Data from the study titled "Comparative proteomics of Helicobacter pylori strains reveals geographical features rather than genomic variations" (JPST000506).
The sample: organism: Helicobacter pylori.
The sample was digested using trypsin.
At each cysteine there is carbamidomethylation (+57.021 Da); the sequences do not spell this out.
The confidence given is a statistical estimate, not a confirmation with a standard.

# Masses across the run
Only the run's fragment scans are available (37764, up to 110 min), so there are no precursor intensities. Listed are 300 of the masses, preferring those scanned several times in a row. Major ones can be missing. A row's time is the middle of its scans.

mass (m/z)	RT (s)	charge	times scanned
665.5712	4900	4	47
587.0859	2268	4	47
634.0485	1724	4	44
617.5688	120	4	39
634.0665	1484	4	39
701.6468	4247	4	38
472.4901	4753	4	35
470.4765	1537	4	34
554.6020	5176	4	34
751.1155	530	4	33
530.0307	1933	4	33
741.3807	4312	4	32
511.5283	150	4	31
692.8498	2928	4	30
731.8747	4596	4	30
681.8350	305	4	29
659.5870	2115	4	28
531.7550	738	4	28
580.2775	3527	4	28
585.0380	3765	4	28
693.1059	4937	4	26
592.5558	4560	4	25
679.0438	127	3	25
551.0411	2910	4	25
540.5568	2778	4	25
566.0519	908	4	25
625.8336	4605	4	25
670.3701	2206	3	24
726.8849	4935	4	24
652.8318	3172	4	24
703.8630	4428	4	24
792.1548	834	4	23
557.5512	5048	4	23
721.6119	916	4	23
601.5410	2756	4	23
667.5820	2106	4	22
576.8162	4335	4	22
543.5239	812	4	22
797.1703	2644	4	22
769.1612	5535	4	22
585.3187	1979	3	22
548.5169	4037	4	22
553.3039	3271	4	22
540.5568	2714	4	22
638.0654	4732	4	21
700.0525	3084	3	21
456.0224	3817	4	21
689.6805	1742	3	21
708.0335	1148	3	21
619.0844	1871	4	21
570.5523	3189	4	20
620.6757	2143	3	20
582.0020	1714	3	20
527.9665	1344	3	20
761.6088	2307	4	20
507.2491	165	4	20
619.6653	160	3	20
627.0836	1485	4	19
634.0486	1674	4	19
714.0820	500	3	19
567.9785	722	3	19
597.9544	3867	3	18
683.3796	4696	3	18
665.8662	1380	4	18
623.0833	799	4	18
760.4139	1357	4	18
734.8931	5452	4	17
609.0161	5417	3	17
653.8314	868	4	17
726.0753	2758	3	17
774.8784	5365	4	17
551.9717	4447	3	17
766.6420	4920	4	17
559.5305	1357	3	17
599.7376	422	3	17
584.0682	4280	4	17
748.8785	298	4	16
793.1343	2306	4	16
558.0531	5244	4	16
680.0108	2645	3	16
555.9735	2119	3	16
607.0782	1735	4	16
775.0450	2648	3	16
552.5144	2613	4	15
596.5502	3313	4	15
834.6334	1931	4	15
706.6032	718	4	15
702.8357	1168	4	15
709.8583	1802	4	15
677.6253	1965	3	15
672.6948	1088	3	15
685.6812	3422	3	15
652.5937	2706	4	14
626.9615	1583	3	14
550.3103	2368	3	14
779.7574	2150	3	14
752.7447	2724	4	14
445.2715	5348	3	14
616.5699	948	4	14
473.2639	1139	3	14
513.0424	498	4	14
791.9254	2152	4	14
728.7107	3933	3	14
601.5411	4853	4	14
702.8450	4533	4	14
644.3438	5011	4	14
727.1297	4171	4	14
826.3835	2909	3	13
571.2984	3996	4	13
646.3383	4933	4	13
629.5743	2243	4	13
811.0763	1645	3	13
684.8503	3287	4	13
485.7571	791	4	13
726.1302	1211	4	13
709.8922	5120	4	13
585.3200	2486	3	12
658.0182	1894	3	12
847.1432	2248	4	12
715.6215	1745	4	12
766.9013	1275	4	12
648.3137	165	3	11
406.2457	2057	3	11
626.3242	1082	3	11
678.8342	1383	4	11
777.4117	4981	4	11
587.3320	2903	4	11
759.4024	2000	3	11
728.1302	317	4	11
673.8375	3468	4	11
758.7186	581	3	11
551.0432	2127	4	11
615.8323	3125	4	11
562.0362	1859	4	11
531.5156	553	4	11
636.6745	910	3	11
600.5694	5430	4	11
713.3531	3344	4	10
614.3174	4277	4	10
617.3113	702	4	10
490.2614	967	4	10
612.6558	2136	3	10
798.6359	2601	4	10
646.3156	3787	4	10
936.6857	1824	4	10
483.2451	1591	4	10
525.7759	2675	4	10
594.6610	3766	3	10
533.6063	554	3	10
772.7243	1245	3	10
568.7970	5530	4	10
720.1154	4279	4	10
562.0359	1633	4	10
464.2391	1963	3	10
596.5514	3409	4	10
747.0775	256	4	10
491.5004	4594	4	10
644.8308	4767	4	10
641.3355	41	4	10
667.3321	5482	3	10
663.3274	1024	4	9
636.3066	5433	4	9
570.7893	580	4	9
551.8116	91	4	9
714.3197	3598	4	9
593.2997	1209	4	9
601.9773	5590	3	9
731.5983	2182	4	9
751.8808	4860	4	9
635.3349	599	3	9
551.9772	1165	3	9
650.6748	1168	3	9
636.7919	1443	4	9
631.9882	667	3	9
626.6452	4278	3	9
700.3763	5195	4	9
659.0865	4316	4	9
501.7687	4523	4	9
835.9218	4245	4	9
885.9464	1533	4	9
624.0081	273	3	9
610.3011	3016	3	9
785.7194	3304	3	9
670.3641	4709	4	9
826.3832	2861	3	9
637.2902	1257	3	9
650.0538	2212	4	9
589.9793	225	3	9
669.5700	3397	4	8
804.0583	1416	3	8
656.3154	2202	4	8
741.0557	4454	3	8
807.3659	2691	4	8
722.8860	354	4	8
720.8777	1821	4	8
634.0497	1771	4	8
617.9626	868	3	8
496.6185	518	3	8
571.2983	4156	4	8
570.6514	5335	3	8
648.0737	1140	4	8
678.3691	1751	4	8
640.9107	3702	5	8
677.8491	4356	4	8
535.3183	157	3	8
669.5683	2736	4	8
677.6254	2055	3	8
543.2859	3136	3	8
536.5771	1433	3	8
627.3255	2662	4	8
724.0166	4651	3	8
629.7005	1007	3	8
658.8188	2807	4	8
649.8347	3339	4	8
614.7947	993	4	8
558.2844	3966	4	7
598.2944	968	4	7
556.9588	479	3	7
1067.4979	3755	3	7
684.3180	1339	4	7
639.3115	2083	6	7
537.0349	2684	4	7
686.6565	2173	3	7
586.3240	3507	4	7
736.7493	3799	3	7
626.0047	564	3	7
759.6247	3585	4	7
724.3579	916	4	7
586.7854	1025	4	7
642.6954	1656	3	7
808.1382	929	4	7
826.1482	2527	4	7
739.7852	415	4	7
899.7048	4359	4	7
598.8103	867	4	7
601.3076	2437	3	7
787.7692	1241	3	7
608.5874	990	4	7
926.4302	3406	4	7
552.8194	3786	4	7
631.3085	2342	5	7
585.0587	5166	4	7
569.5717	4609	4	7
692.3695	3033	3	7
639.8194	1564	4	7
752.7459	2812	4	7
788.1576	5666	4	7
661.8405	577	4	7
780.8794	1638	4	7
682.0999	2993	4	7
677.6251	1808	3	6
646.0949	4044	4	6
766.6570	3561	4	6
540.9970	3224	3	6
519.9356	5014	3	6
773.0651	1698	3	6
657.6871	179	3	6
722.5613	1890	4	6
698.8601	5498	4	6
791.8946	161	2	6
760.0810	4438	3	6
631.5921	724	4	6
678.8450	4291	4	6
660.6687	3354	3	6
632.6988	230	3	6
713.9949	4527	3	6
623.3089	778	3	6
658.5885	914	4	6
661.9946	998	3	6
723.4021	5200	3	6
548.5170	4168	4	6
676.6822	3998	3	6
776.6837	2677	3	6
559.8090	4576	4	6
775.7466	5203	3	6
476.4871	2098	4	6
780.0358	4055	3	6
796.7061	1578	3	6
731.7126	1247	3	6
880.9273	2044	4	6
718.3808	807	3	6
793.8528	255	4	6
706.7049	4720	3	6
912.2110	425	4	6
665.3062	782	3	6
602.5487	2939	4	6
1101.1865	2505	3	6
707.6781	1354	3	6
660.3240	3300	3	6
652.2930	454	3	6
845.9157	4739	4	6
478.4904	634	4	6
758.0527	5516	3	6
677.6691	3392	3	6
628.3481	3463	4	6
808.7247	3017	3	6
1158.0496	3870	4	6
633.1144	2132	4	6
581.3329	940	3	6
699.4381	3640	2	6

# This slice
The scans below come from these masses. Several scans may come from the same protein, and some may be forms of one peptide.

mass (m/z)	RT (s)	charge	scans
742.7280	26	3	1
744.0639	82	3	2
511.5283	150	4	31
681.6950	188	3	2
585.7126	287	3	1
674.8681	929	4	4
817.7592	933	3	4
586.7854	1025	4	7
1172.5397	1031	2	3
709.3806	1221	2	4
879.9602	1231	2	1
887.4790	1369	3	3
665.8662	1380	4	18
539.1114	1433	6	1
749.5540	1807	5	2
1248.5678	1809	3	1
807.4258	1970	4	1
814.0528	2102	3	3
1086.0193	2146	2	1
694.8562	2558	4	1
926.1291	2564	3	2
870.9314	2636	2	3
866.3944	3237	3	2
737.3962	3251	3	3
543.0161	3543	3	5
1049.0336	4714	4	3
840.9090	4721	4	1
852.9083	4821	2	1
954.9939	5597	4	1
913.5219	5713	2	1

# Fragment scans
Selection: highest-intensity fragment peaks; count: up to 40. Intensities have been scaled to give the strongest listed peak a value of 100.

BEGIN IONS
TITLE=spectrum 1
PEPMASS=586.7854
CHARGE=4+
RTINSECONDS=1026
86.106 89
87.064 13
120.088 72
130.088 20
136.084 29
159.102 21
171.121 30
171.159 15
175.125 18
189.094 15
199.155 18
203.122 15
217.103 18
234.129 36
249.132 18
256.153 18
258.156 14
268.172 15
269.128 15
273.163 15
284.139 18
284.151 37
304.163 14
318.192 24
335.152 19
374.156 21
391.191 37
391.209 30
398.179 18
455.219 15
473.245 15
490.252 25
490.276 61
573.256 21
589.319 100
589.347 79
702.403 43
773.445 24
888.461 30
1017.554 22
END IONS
Rank 1: VAFMPWNGYNFEDAIVVSER 90%
Fragment matches:
y2	304.163
y3	391.191
y4	490.252
y5	589.319
y6	702.403
y7	773.445
y8	888.461
y3-NH3	374.156
internal PWN	398.179

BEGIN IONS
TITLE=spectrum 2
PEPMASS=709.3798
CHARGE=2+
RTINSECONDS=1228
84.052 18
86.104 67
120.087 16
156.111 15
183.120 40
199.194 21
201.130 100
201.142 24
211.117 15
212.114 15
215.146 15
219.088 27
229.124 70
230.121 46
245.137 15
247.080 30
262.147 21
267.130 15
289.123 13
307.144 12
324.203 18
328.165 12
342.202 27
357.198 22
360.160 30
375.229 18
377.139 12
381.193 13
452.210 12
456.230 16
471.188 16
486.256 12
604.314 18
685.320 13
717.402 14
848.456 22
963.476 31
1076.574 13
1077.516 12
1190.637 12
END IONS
Rank 1: EVLLDMLTQLDK 45% / EVILDMLTQLDK 45%
Fragment matches (first sequence):
y3	375.229
y6	717.402
y7	848.456
y8	963.476
y9	1076.574
b3	342.202
y4-NH3	486.256

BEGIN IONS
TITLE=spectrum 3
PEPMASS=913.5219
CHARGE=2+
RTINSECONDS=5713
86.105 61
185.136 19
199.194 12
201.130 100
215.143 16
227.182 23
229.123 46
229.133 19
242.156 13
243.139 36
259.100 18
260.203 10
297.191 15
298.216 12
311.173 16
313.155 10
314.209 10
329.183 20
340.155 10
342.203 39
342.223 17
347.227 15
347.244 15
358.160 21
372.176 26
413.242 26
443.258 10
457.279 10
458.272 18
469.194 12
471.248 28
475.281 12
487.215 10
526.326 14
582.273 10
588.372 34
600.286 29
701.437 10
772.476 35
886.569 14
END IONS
Rank 1: DLLEEIDLIALLQSLK 90%
Fragment matches:
y3	347.227
y4	475.281
y5	588.372
b3	342.203
b4	471.248
b5	600.286
y4-H2O	457.279
b5-H2O	582.273
a3	314.209
internal LQS-H2O	311.173
internal LQS	329.183
internal EID	358.160
internal LEE	372.176
internal DLIA	413.242

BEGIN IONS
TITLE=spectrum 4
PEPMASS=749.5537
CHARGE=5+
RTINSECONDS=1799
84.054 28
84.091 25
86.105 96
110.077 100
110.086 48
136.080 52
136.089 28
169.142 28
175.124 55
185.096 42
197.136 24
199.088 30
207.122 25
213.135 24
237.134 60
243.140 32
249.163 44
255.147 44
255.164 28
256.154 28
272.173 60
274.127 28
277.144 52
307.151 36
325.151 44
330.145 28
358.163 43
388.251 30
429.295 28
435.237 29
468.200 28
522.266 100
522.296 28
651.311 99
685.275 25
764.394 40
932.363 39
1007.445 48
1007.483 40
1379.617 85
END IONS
Rank 1: ASTTYIATDEDREGEAIGYHVACLIGGELESYPR 60%
Fragment matches:
y2	272.173
y3	435.237
y4	522.266
y5	651.311
y6	764.394
y9	1007.483
y2-NH3	255.147
internal HVAC	468.200

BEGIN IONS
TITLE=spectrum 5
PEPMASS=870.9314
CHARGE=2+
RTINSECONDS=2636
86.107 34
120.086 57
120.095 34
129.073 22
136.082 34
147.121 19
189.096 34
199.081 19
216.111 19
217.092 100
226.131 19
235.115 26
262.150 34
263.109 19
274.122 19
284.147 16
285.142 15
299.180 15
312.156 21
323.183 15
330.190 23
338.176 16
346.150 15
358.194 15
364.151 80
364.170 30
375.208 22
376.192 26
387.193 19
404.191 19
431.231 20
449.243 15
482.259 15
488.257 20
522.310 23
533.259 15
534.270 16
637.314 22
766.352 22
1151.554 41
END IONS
Rank 1: TDFILGQSLEDFLDK 90%
Fragment matches:
y5	637.314
y6	766.352
y10	1151.554
b3	364.151
y3-NH3	358.194

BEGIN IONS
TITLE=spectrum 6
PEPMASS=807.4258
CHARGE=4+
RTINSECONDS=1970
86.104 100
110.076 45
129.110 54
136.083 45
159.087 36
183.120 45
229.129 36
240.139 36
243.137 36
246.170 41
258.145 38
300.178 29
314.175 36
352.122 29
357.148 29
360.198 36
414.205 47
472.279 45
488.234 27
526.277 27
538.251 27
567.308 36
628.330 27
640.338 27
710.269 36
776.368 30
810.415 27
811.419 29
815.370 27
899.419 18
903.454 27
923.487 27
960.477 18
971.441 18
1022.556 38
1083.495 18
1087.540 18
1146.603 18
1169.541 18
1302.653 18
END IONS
Rank 1: unknown

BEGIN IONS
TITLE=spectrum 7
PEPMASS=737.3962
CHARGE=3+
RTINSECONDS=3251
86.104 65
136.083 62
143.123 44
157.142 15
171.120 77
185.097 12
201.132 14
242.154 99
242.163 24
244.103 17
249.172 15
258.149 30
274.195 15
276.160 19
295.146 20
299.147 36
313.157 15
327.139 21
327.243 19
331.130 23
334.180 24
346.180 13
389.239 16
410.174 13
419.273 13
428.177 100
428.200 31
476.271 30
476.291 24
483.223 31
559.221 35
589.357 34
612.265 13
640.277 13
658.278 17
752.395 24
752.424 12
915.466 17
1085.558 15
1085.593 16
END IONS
Rank 1: AVAIPSQDMVLGLYYLSLEK 90%
Fragment matches:
y2	276.160
y3	389.239
y4	476.271
y5	589.357
y6	752.424
y7	915.466
y9	1085.593
b3	242.154
y2-H2O	258.149
internal GLY	334.180
internal PSQD	428.177
internal PSQDM	559.221

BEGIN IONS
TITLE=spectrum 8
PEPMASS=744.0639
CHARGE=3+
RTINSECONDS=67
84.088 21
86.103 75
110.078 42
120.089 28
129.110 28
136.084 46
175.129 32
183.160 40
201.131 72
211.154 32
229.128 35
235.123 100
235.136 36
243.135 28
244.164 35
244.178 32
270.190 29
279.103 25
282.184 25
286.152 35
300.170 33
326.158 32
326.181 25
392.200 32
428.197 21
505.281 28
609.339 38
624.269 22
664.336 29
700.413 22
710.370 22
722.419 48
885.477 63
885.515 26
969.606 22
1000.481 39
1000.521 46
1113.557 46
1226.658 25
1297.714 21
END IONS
Rank 1: HPTSGKDPLALIDYISLYAR 90%
Fragment matches:
y5	609.339
y6	722.419
y7	885.477
y8	1000.521
y10	1226.658
y11	1297.714
b2	235.123
y2-NH3	229.128
y3-NH3	392.200
y4-NH3	505.281

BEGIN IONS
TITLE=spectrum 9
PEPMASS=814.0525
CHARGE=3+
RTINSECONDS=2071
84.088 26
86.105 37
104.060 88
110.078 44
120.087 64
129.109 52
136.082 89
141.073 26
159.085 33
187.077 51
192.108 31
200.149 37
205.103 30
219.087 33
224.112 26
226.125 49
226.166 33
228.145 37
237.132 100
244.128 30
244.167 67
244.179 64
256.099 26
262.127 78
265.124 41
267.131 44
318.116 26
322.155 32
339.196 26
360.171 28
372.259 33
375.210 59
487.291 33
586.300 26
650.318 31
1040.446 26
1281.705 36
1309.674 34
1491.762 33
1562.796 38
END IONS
Rank 1: ADMYTYGFGTDMLFNIIDKPK 90%
Fragment matches:
y2	244.167
y3	372.259
y4	487.291
y13	1491.762
b3	318.116

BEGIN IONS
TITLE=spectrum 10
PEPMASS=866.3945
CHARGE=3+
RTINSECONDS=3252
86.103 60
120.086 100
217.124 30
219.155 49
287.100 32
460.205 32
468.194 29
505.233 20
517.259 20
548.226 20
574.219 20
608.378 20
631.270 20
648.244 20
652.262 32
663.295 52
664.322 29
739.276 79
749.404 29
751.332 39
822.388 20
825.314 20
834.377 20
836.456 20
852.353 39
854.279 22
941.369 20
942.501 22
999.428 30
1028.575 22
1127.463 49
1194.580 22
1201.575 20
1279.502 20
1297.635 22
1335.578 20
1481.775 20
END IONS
Rank 1: FVAFGGDGASYDIGLQFISGCMER 60%
Fragment matches:
y6	739.276
y7	852.353
y8	999.428
b8	751.332

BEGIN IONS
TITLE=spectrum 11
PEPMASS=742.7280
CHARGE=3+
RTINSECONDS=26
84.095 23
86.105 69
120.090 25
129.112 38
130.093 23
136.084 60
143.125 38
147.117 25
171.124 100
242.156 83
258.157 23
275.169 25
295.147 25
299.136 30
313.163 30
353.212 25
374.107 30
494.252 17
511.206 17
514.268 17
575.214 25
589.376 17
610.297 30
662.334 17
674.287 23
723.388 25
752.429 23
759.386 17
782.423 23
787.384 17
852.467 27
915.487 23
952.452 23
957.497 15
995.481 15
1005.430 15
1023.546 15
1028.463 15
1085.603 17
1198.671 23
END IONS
Compared with scan 7, the neutral mass is about 16.00 Da heavier. The peaks in common include scan 7's y6, y7 and y9.
Rank 1: AVAIPSQDM(+15.99)VLGLYYLSLEK 60%
Fragment matches:
y6	752.429
y7	915.487
y9	1085.603
y10	1198.671

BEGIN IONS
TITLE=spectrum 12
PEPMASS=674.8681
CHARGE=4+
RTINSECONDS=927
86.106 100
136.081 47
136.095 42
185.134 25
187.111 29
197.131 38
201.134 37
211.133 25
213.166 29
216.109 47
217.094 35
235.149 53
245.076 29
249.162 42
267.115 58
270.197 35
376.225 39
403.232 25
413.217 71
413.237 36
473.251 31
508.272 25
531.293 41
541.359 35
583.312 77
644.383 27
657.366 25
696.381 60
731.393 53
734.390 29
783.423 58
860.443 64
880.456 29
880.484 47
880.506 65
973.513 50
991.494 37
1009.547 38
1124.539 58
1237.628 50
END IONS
Rank 1: IASQIGSGLTGVLYVLDEPSIGLHEK 90%
Fragment matches:
y3	413.217
y5	583.312
y7	783.423
y8	880.484
y9	1009.547
y10	1124.539
y11	1237.628
b7	657.366
y9-H2O	991.494
b8-H2O	696.381

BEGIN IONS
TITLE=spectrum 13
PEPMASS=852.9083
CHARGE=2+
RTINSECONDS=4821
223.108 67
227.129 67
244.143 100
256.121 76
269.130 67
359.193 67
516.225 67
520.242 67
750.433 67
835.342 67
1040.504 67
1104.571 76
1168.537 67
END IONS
Rank 1: QYEVSNYARGYQVK 60%
Fragment matches:
y6	750.433
b4	520.242
b10	1168.537

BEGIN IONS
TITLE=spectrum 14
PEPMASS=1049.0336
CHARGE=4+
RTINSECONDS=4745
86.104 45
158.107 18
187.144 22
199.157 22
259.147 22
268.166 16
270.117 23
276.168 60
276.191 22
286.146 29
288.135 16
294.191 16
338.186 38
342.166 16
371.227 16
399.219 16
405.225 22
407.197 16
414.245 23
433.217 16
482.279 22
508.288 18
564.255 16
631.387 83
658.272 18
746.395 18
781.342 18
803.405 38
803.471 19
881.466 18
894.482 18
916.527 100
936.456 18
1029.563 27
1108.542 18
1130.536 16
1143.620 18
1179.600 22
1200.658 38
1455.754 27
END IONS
Rank 1: VVGETIYLTAIQEDSHIIAPASTPIDEEGNILGDLIETR 45% / IVGETIYLTAIQEDSHVIAPASTPIDEEGNILGDLIETR 10%
Fragment matches (first sequence):
y2	276.168
y5	631.387
y6	746.395
y8	916.527
y10	1143.620
y11	1200.658
b10-H2O	1029.563
internal SHI	338.186

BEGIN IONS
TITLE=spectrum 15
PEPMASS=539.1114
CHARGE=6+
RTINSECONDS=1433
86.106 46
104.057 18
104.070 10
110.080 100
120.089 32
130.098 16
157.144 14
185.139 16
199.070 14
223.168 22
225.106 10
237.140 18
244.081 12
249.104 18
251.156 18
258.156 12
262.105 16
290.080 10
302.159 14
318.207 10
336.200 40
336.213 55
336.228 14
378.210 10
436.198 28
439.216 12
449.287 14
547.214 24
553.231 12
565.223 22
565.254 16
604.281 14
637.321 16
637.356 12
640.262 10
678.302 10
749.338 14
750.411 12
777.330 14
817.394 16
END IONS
Rank 1: VVHLMGLMSDGGVHSHIEHFIALALECEK 60%
Fragment matches:
y4	565.223
y5	678.302
y6	749.338
b3	336.200
b4	449.287
b6	637.356
b7	750.411
y4-H2O	547.214

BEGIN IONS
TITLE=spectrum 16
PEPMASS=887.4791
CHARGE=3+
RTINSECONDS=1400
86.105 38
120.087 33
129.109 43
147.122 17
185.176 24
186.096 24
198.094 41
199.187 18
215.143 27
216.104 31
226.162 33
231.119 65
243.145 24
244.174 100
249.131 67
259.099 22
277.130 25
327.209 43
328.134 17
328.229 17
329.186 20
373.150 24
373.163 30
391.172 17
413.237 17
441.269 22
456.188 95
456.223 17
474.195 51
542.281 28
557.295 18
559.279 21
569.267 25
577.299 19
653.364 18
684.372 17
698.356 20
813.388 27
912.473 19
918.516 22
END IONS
Rank 1: EFNTLLVIDPTKEEILEVYGLPK 60%
Fragment matches:
y8	918.516
b3-H2O	373.150
b4-H2O	474.195

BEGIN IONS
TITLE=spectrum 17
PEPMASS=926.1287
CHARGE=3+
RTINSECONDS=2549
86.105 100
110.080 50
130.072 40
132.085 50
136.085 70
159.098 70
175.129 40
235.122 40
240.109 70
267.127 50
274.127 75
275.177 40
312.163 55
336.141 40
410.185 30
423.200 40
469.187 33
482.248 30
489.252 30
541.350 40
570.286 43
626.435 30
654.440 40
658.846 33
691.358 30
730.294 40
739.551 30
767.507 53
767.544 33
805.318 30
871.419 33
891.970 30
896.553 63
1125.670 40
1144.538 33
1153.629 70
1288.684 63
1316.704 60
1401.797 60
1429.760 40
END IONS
Rank 1: RLSALLLEQEYLEHSNLYDWLNG 90%
Fragment matches:
y4	489.252
b5	541.350
b6	654.440
b7	767.507
b8	896.553
b11	1316.704
b15²⁺	891.970
a6	626.435

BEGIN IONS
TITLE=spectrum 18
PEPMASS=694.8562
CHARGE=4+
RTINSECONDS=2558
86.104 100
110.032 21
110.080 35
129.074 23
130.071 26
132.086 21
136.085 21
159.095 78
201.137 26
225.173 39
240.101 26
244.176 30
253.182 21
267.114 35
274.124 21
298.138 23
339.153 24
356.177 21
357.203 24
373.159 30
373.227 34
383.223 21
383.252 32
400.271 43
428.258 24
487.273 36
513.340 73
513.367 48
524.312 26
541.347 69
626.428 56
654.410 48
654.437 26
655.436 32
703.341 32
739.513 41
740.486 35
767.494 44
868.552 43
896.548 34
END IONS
The same neutral mass as scan 17, in a different charge state and at about the same time. The peaks in common include scan 17's b5, b6 and b8.
Rank 1: RLSALLLEQEYLEHSNLYDWLNG 60%
Fragment matches:
b4	428.258
b5	541.347
b6	654.437
b8	896.548
b5-NH3	524.312

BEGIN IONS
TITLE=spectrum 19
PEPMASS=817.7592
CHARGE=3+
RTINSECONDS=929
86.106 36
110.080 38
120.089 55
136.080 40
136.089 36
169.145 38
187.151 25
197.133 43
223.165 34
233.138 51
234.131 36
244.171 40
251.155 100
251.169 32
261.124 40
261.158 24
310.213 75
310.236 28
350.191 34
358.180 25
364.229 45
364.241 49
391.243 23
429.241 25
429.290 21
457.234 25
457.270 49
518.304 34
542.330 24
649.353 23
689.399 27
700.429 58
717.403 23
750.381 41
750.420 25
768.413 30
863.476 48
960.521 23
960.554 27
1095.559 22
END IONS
Rank 1: LHIATM(+15.99)TPYDNAFPYPVLFPK 60%
Fragment matches:
y6	700.429
y8	960.554
b2	251.155
b3	364.229
b2-H2O	233.138
b5-H2O	518.304
b19-H2O²⁺	1095.559
internal PVL	310.213

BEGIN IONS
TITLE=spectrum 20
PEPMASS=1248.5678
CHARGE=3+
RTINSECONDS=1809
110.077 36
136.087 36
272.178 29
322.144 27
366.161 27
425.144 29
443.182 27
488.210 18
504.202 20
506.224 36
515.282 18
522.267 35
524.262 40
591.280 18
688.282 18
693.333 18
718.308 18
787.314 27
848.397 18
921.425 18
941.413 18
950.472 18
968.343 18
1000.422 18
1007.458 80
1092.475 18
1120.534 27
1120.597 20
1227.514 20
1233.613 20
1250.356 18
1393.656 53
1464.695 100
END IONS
Rank 1: ASTTYIATDEDREGEAIGYHVACLIGGELESYPR 60%
Fragment matches:
y4	522.267
y8	950.472
y12	1393.656
y13	1464.695
b5-H2O	506.224
b13-H2O²⁺	718.308

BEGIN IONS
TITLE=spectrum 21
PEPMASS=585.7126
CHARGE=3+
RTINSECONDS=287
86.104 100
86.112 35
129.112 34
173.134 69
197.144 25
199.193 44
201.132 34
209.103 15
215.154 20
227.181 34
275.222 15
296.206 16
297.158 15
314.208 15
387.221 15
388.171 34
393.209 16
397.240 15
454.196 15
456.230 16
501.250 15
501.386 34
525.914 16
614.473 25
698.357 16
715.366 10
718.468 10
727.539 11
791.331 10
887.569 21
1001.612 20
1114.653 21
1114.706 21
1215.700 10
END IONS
Rank 1: LLSLITLNCIILLKK 90%
Fragment matches:
y6	727.539
y7	887.569
y8	1001.612
y9	1114.706
b3	314.208

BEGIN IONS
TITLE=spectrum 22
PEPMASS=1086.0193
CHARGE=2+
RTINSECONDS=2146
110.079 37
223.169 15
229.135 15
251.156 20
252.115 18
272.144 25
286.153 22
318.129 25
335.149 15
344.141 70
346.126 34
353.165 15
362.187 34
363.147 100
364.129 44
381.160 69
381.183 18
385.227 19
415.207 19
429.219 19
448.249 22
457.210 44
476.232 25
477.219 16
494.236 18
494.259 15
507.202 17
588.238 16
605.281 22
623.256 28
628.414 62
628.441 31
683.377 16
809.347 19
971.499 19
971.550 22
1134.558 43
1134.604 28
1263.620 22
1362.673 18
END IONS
Rank 1: ENHLEWVEYPMDILLNR 45% / ENHLEWVEYPMDILINR 45%
Fragment matches (first sequence):
y5	628.414
y8	971.550
y9	1134.604
y10	1263.620
b4	494.236
b6	809.347
y3-NH3	385.227
b3-H2O	363.147
b3-NH3	364.129
b4-H2O	476.232
b4-NH3	477.219
internal PMDI	457.210
internal PMDILL	683.377

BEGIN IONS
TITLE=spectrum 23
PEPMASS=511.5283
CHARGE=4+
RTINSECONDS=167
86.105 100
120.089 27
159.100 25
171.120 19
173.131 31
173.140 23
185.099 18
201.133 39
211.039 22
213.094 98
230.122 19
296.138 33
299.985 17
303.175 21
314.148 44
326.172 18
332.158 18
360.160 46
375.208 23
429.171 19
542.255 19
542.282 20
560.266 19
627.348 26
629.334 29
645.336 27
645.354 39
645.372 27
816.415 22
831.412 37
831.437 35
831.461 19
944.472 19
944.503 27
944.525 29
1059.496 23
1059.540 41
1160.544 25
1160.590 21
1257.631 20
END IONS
Rank 1: SILPDFIPTDLWNRPMK 90%
Fragment matches:
y3	375.208
y5	645.354
y6	831.437
y7	944.503
y8	1059.540
y9	1160.590
y10	1257.631
y10²⁺	629.334
a2	173.131
internal LPD	326.172

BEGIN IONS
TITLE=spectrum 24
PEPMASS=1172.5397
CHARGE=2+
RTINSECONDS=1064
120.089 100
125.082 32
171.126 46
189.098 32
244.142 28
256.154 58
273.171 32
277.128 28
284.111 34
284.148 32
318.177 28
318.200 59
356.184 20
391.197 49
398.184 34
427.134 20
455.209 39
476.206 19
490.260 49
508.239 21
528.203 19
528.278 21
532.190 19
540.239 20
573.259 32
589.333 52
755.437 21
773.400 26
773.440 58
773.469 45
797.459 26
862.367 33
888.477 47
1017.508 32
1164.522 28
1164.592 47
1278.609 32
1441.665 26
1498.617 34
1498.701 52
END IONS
Same neutral mass as scan 1, at another charge. Shared peaks include that scan's y3, y4, y5, y7 and y8.
Rank 1: VAFMPWNGYNFEDAIVVSER 99%
Fragment matches:
y3	391.197
y4	490.260
y5	589.333
y7	773.440
y8	888.477
y9	1017.508
y10	1164.592
y11	1278.609
y12	1441.665
y13	1498.701
b3	318.177
y7-H2O	755.437

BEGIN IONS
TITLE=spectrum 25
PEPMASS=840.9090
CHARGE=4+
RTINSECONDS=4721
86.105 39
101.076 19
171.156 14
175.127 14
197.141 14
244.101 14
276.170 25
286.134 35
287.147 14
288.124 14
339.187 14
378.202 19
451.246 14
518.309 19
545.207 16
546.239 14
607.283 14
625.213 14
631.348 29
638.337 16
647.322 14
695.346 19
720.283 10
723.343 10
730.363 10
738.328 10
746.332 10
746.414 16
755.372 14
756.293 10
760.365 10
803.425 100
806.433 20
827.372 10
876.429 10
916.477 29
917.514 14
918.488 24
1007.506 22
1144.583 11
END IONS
Rank 1: (+42.01)-TAIQEDSHIIAPASTPIDEEGNILGDLIETR 60%
Fragment matches:
y2	276.170
y6	746.414
y7	803.425
b13²⁺	695.346
b14-NH3²⁺	730.363
b19-H2O²⁺	1007.506

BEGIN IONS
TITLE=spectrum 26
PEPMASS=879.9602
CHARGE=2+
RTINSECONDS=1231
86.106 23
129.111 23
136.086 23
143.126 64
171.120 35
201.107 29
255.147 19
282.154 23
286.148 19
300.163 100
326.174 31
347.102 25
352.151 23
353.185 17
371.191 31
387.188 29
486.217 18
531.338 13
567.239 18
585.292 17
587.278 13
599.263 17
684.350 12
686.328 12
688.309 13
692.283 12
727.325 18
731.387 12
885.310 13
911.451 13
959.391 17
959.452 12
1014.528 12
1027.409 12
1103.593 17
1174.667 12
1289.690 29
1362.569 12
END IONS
Rank 1: AVEAVDACLGEILSLAK 90%
Fragment matches:
y10	1103.593
y11	1174.667
y12	1289.690
b3	300.163
b4	371.191
b6	585.292
b4-H2O	353.185
b9-H2O	911.451

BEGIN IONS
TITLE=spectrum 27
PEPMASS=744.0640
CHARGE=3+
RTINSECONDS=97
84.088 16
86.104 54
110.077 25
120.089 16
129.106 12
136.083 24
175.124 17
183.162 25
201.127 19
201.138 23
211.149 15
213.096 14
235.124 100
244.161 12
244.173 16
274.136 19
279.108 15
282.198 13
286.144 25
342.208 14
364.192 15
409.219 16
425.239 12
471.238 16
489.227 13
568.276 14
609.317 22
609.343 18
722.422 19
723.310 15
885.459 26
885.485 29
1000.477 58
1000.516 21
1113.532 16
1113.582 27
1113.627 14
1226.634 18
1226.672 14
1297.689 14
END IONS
The same precursor as scan 8. The peaks in common include that scan's y5, y6, y7, y8 and y10.
Rank 1: HPTSGKDPLALIDYISLYAR 90%
Fragment matches:
y3	409.219
y5	609.343
y6	722.422
y7	885.485
y8	1000.516
y9	1113.582
y10	1226.672

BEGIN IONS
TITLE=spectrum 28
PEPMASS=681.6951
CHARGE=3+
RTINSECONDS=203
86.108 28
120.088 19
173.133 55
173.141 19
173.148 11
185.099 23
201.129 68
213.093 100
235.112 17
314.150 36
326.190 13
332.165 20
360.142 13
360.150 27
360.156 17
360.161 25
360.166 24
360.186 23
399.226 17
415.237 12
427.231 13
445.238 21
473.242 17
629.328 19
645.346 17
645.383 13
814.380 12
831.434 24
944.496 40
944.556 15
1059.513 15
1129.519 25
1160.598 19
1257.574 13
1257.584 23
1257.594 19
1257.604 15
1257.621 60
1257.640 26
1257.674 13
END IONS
Same neutral mass as scan 23, at another charge. The peaks in common include scan 23's y5, y6, y7, y9, y10 and y10²⁺.
Rank 1: SILPDFIPTDLWNRPMK 90%
Fragment matches:
y5	645.346
y6	831.434
y7	944.496
y9	1160.598
y10	1257.640
y10²⁺	629.328

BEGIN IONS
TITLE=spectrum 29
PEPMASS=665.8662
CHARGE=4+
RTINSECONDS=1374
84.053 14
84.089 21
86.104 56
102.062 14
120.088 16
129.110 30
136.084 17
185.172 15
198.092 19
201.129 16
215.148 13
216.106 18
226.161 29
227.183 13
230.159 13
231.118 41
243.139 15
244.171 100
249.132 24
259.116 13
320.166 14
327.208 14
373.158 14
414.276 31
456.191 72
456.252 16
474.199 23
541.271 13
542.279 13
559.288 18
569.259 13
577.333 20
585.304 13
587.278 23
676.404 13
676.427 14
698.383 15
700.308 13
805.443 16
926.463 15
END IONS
Rank 1: EFNTLLVIDPTKEEILEVYGLPK 60%
Fragment matches:
y4	414.276
y5	577.333
y6	676.404
y7	805.443
b4-H2O	474.199
b5-H2O	587.278

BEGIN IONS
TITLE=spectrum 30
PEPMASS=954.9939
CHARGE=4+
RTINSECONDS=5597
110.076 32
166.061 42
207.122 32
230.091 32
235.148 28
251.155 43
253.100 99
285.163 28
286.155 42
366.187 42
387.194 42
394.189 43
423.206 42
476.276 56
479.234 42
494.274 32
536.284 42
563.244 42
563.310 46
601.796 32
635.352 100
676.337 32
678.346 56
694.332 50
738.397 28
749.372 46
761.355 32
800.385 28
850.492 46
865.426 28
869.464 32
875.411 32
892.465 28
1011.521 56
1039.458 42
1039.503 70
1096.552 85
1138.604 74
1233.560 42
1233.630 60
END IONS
Rank 1: IHDLGVQEFVIINDLALGHDASIIHSFLADSESLK 90%
Fragment matches:
y4	476.276
y5	563.310
y6	678.346
y7	749.372
y10	1096.552
y11	1233.630
b2	251.155
b5	536.284
b6	635.352
b8	892.465
b9	1039.503
b10	1138.604
y7-H2O²⁺	366.187
y19-H2O²⁺	1011.521
b8-NH3	875.411

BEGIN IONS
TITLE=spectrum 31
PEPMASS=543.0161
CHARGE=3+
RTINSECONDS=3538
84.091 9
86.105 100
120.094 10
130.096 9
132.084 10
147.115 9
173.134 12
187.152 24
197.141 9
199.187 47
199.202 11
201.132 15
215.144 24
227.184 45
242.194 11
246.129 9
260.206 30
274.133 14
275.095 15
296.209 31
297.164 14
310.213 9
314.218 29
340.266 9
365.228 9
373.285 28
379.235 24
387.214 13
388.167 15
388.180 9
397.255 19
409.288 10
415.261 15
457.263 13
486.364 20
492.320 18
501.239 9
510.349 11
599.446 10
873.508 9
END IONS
Rank 1: LLSLITLNCIILLK 90%
Fragment matches:
y1	147.115
y3	373.285
y4	486.364
y5	599.446
y7	873.508
b4-H2O	409.288

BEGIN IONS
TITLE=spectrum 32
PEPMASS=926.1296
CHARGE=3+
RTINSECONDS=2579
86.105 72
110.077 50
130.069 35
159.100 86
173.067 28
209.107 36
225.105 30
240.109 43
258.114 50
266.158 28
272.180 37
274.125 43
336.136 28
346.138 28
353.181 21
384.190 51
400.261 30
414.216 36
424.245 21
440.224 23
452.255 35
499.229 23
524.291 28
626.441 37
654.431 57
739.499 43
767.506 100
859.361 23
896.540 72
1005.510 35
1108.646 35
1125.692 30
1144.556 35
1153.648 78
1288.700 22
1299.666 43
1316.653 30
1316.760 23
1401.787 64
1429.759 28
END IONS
Same precursor as scan 17. The peaks in common include that scan's b6, b7 and b8.
Rank 1: RLSALLLEQEYLEHSNLYDWLNG 60%
Fragment matches:
b6	654.431
b7	767.506
b8	896.540
b10	1153.648

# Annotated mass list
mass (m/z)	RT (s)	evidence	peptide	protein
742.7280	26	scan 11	AVAIPSQDM(+15.99)VLGLYYLSLEK (uncertain)	rpoBC, if the peptide is right
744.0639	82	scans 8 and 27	HPTSGKDPLALIDYISLYAR	sdaA
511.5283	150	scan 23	SILPDFIPTDLWNRPMK	rpoBC
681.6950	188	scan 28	SILPDFIPTDLWNRPMK	rpoBC
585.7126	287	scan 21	LLSLITLNCIILLKK	Lactate utilization protein C (A0A7K1P293)
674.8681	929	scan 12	IASQIGSGLTGVLYVLDEPSIGLHEK	uvrA
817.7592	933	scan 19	LHIATM(+15.99)TPYDNAFPYPVLFPK (uncertain)	gpmI, if the peptide is right
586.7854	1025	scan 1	VAFMPWNGYNFEDAIVVSER	a variant or close relative of rpoBC
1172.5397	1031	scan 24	VAFMPWNGYNFEDAIVVSER	a variant or close relative of rpoBC
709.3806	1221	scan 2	EVLLDMLTQLDK (I or L uncertain)	rpoBC
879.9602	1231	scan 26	AVEAVDACLGEILSLAK	gpmI
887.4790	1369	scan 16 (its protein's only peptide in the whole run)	EFNTLLVIDPTKEEILEVYGLPK (uncertain)	Disulfide oxidoreductase B (DsbB-like protein) membrane protein (A0A238GUY6), if the peptide is right (rests on one peptide)
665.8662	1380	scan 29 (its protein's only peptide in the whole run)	EFNTLLVIDPTKEEILEVYGLPK (uncertain)	Disulfide oxidoreductase B (DsbB-like protein) membrane protein (A0A238GUY6), if the peptide is right (rests on one peptide)
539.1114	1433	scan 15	VVHLMGLMSDGGVHSHIEHFIALALECEK (uncertain)	gpmI, if the peptide is right
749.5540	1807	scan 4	ASTTYIATDEDREGEAIGYHVACLIGGELESYPR (uncertain)	topA, if the peptide is right
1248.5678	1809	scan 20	ASTTYIATDEDREGEAIGYHVACLIGGELESYPR (uncertain)	topA, if the peptide is right
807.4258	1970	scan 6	unassigned	-
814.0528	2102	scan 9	ADMYTYGFGTDMLFNIIDKPK	Outer membrane protein (A0AB74KR16)
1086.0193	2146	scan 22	ENHLEWVEYPMDILLNR (I or L uncertain)	rpoBC
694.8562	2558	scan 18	RLSALLLEQEYLEHSNLYDWLNG (uncertain)	ATP-dependent metallopeptidase FtsH/Yme1/Tma family protein (A0A7K1NZ14), if the peptide is right
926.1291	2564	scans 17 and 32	RLSALLLEQEYLEHSNLYDWLNG	ATP-dependent metallopeptidase FtsH/Yme1/Tma family protein (A0A7K1NZ14)
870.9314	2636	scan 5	TDFILGQSLEDFLDK	cmoB
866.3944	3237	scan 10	FVAFGGDGASYDIGLQFISGCMER (uncertain)	porB, if the peptide is right
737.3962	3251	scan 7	AVAIPSQDMVLGLYYLSLEK	rpoBC
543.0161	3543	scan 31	LLSLITLNCIILLK	Lactate utilization protein C (A0A7K1P293)
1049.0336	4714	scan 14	VVGETIYLTAIQEDSHIIAPASTPIDEEGNILGDLIETR (only a guess)	-
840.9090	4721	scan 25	(+42.01)-TAIQEDSHIIAPASTPIDEEGNILGDLIETR (uncertain)	rpoBC, if the peptide is right
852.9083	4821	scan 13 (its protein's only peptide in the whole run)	QYEVSNYARGYQVK (uncertain)	a variant or close relative of Heme chaperone HemW (A0AAN1JYY6), if the peptide is right (rests on one peptide)
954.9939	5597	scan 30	IHDLGVQEFVIINDLALGHDASIIHSFLADSESLK	a variant or close relative of rpoBC
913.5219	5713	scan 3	DLLEEIDLIALLQSLK	a variant or close relative of rpoBC

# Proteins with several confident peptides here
- Scans 1, 2, 3, 7, 22, 23, 24, 28 and 30: 7 peptides of Bifunctional DNA-directed RNA polymerase subunit beta-beta' (rpoBC, O25806) or of its close relatives. Scans 11 and 25 may belong here too.
- Scans 21 and 31: 2 peptides of Lactate utilization protein C (F7218_07610, A0A7K1P293). These scans cover residues 139-153 of its 213 residues.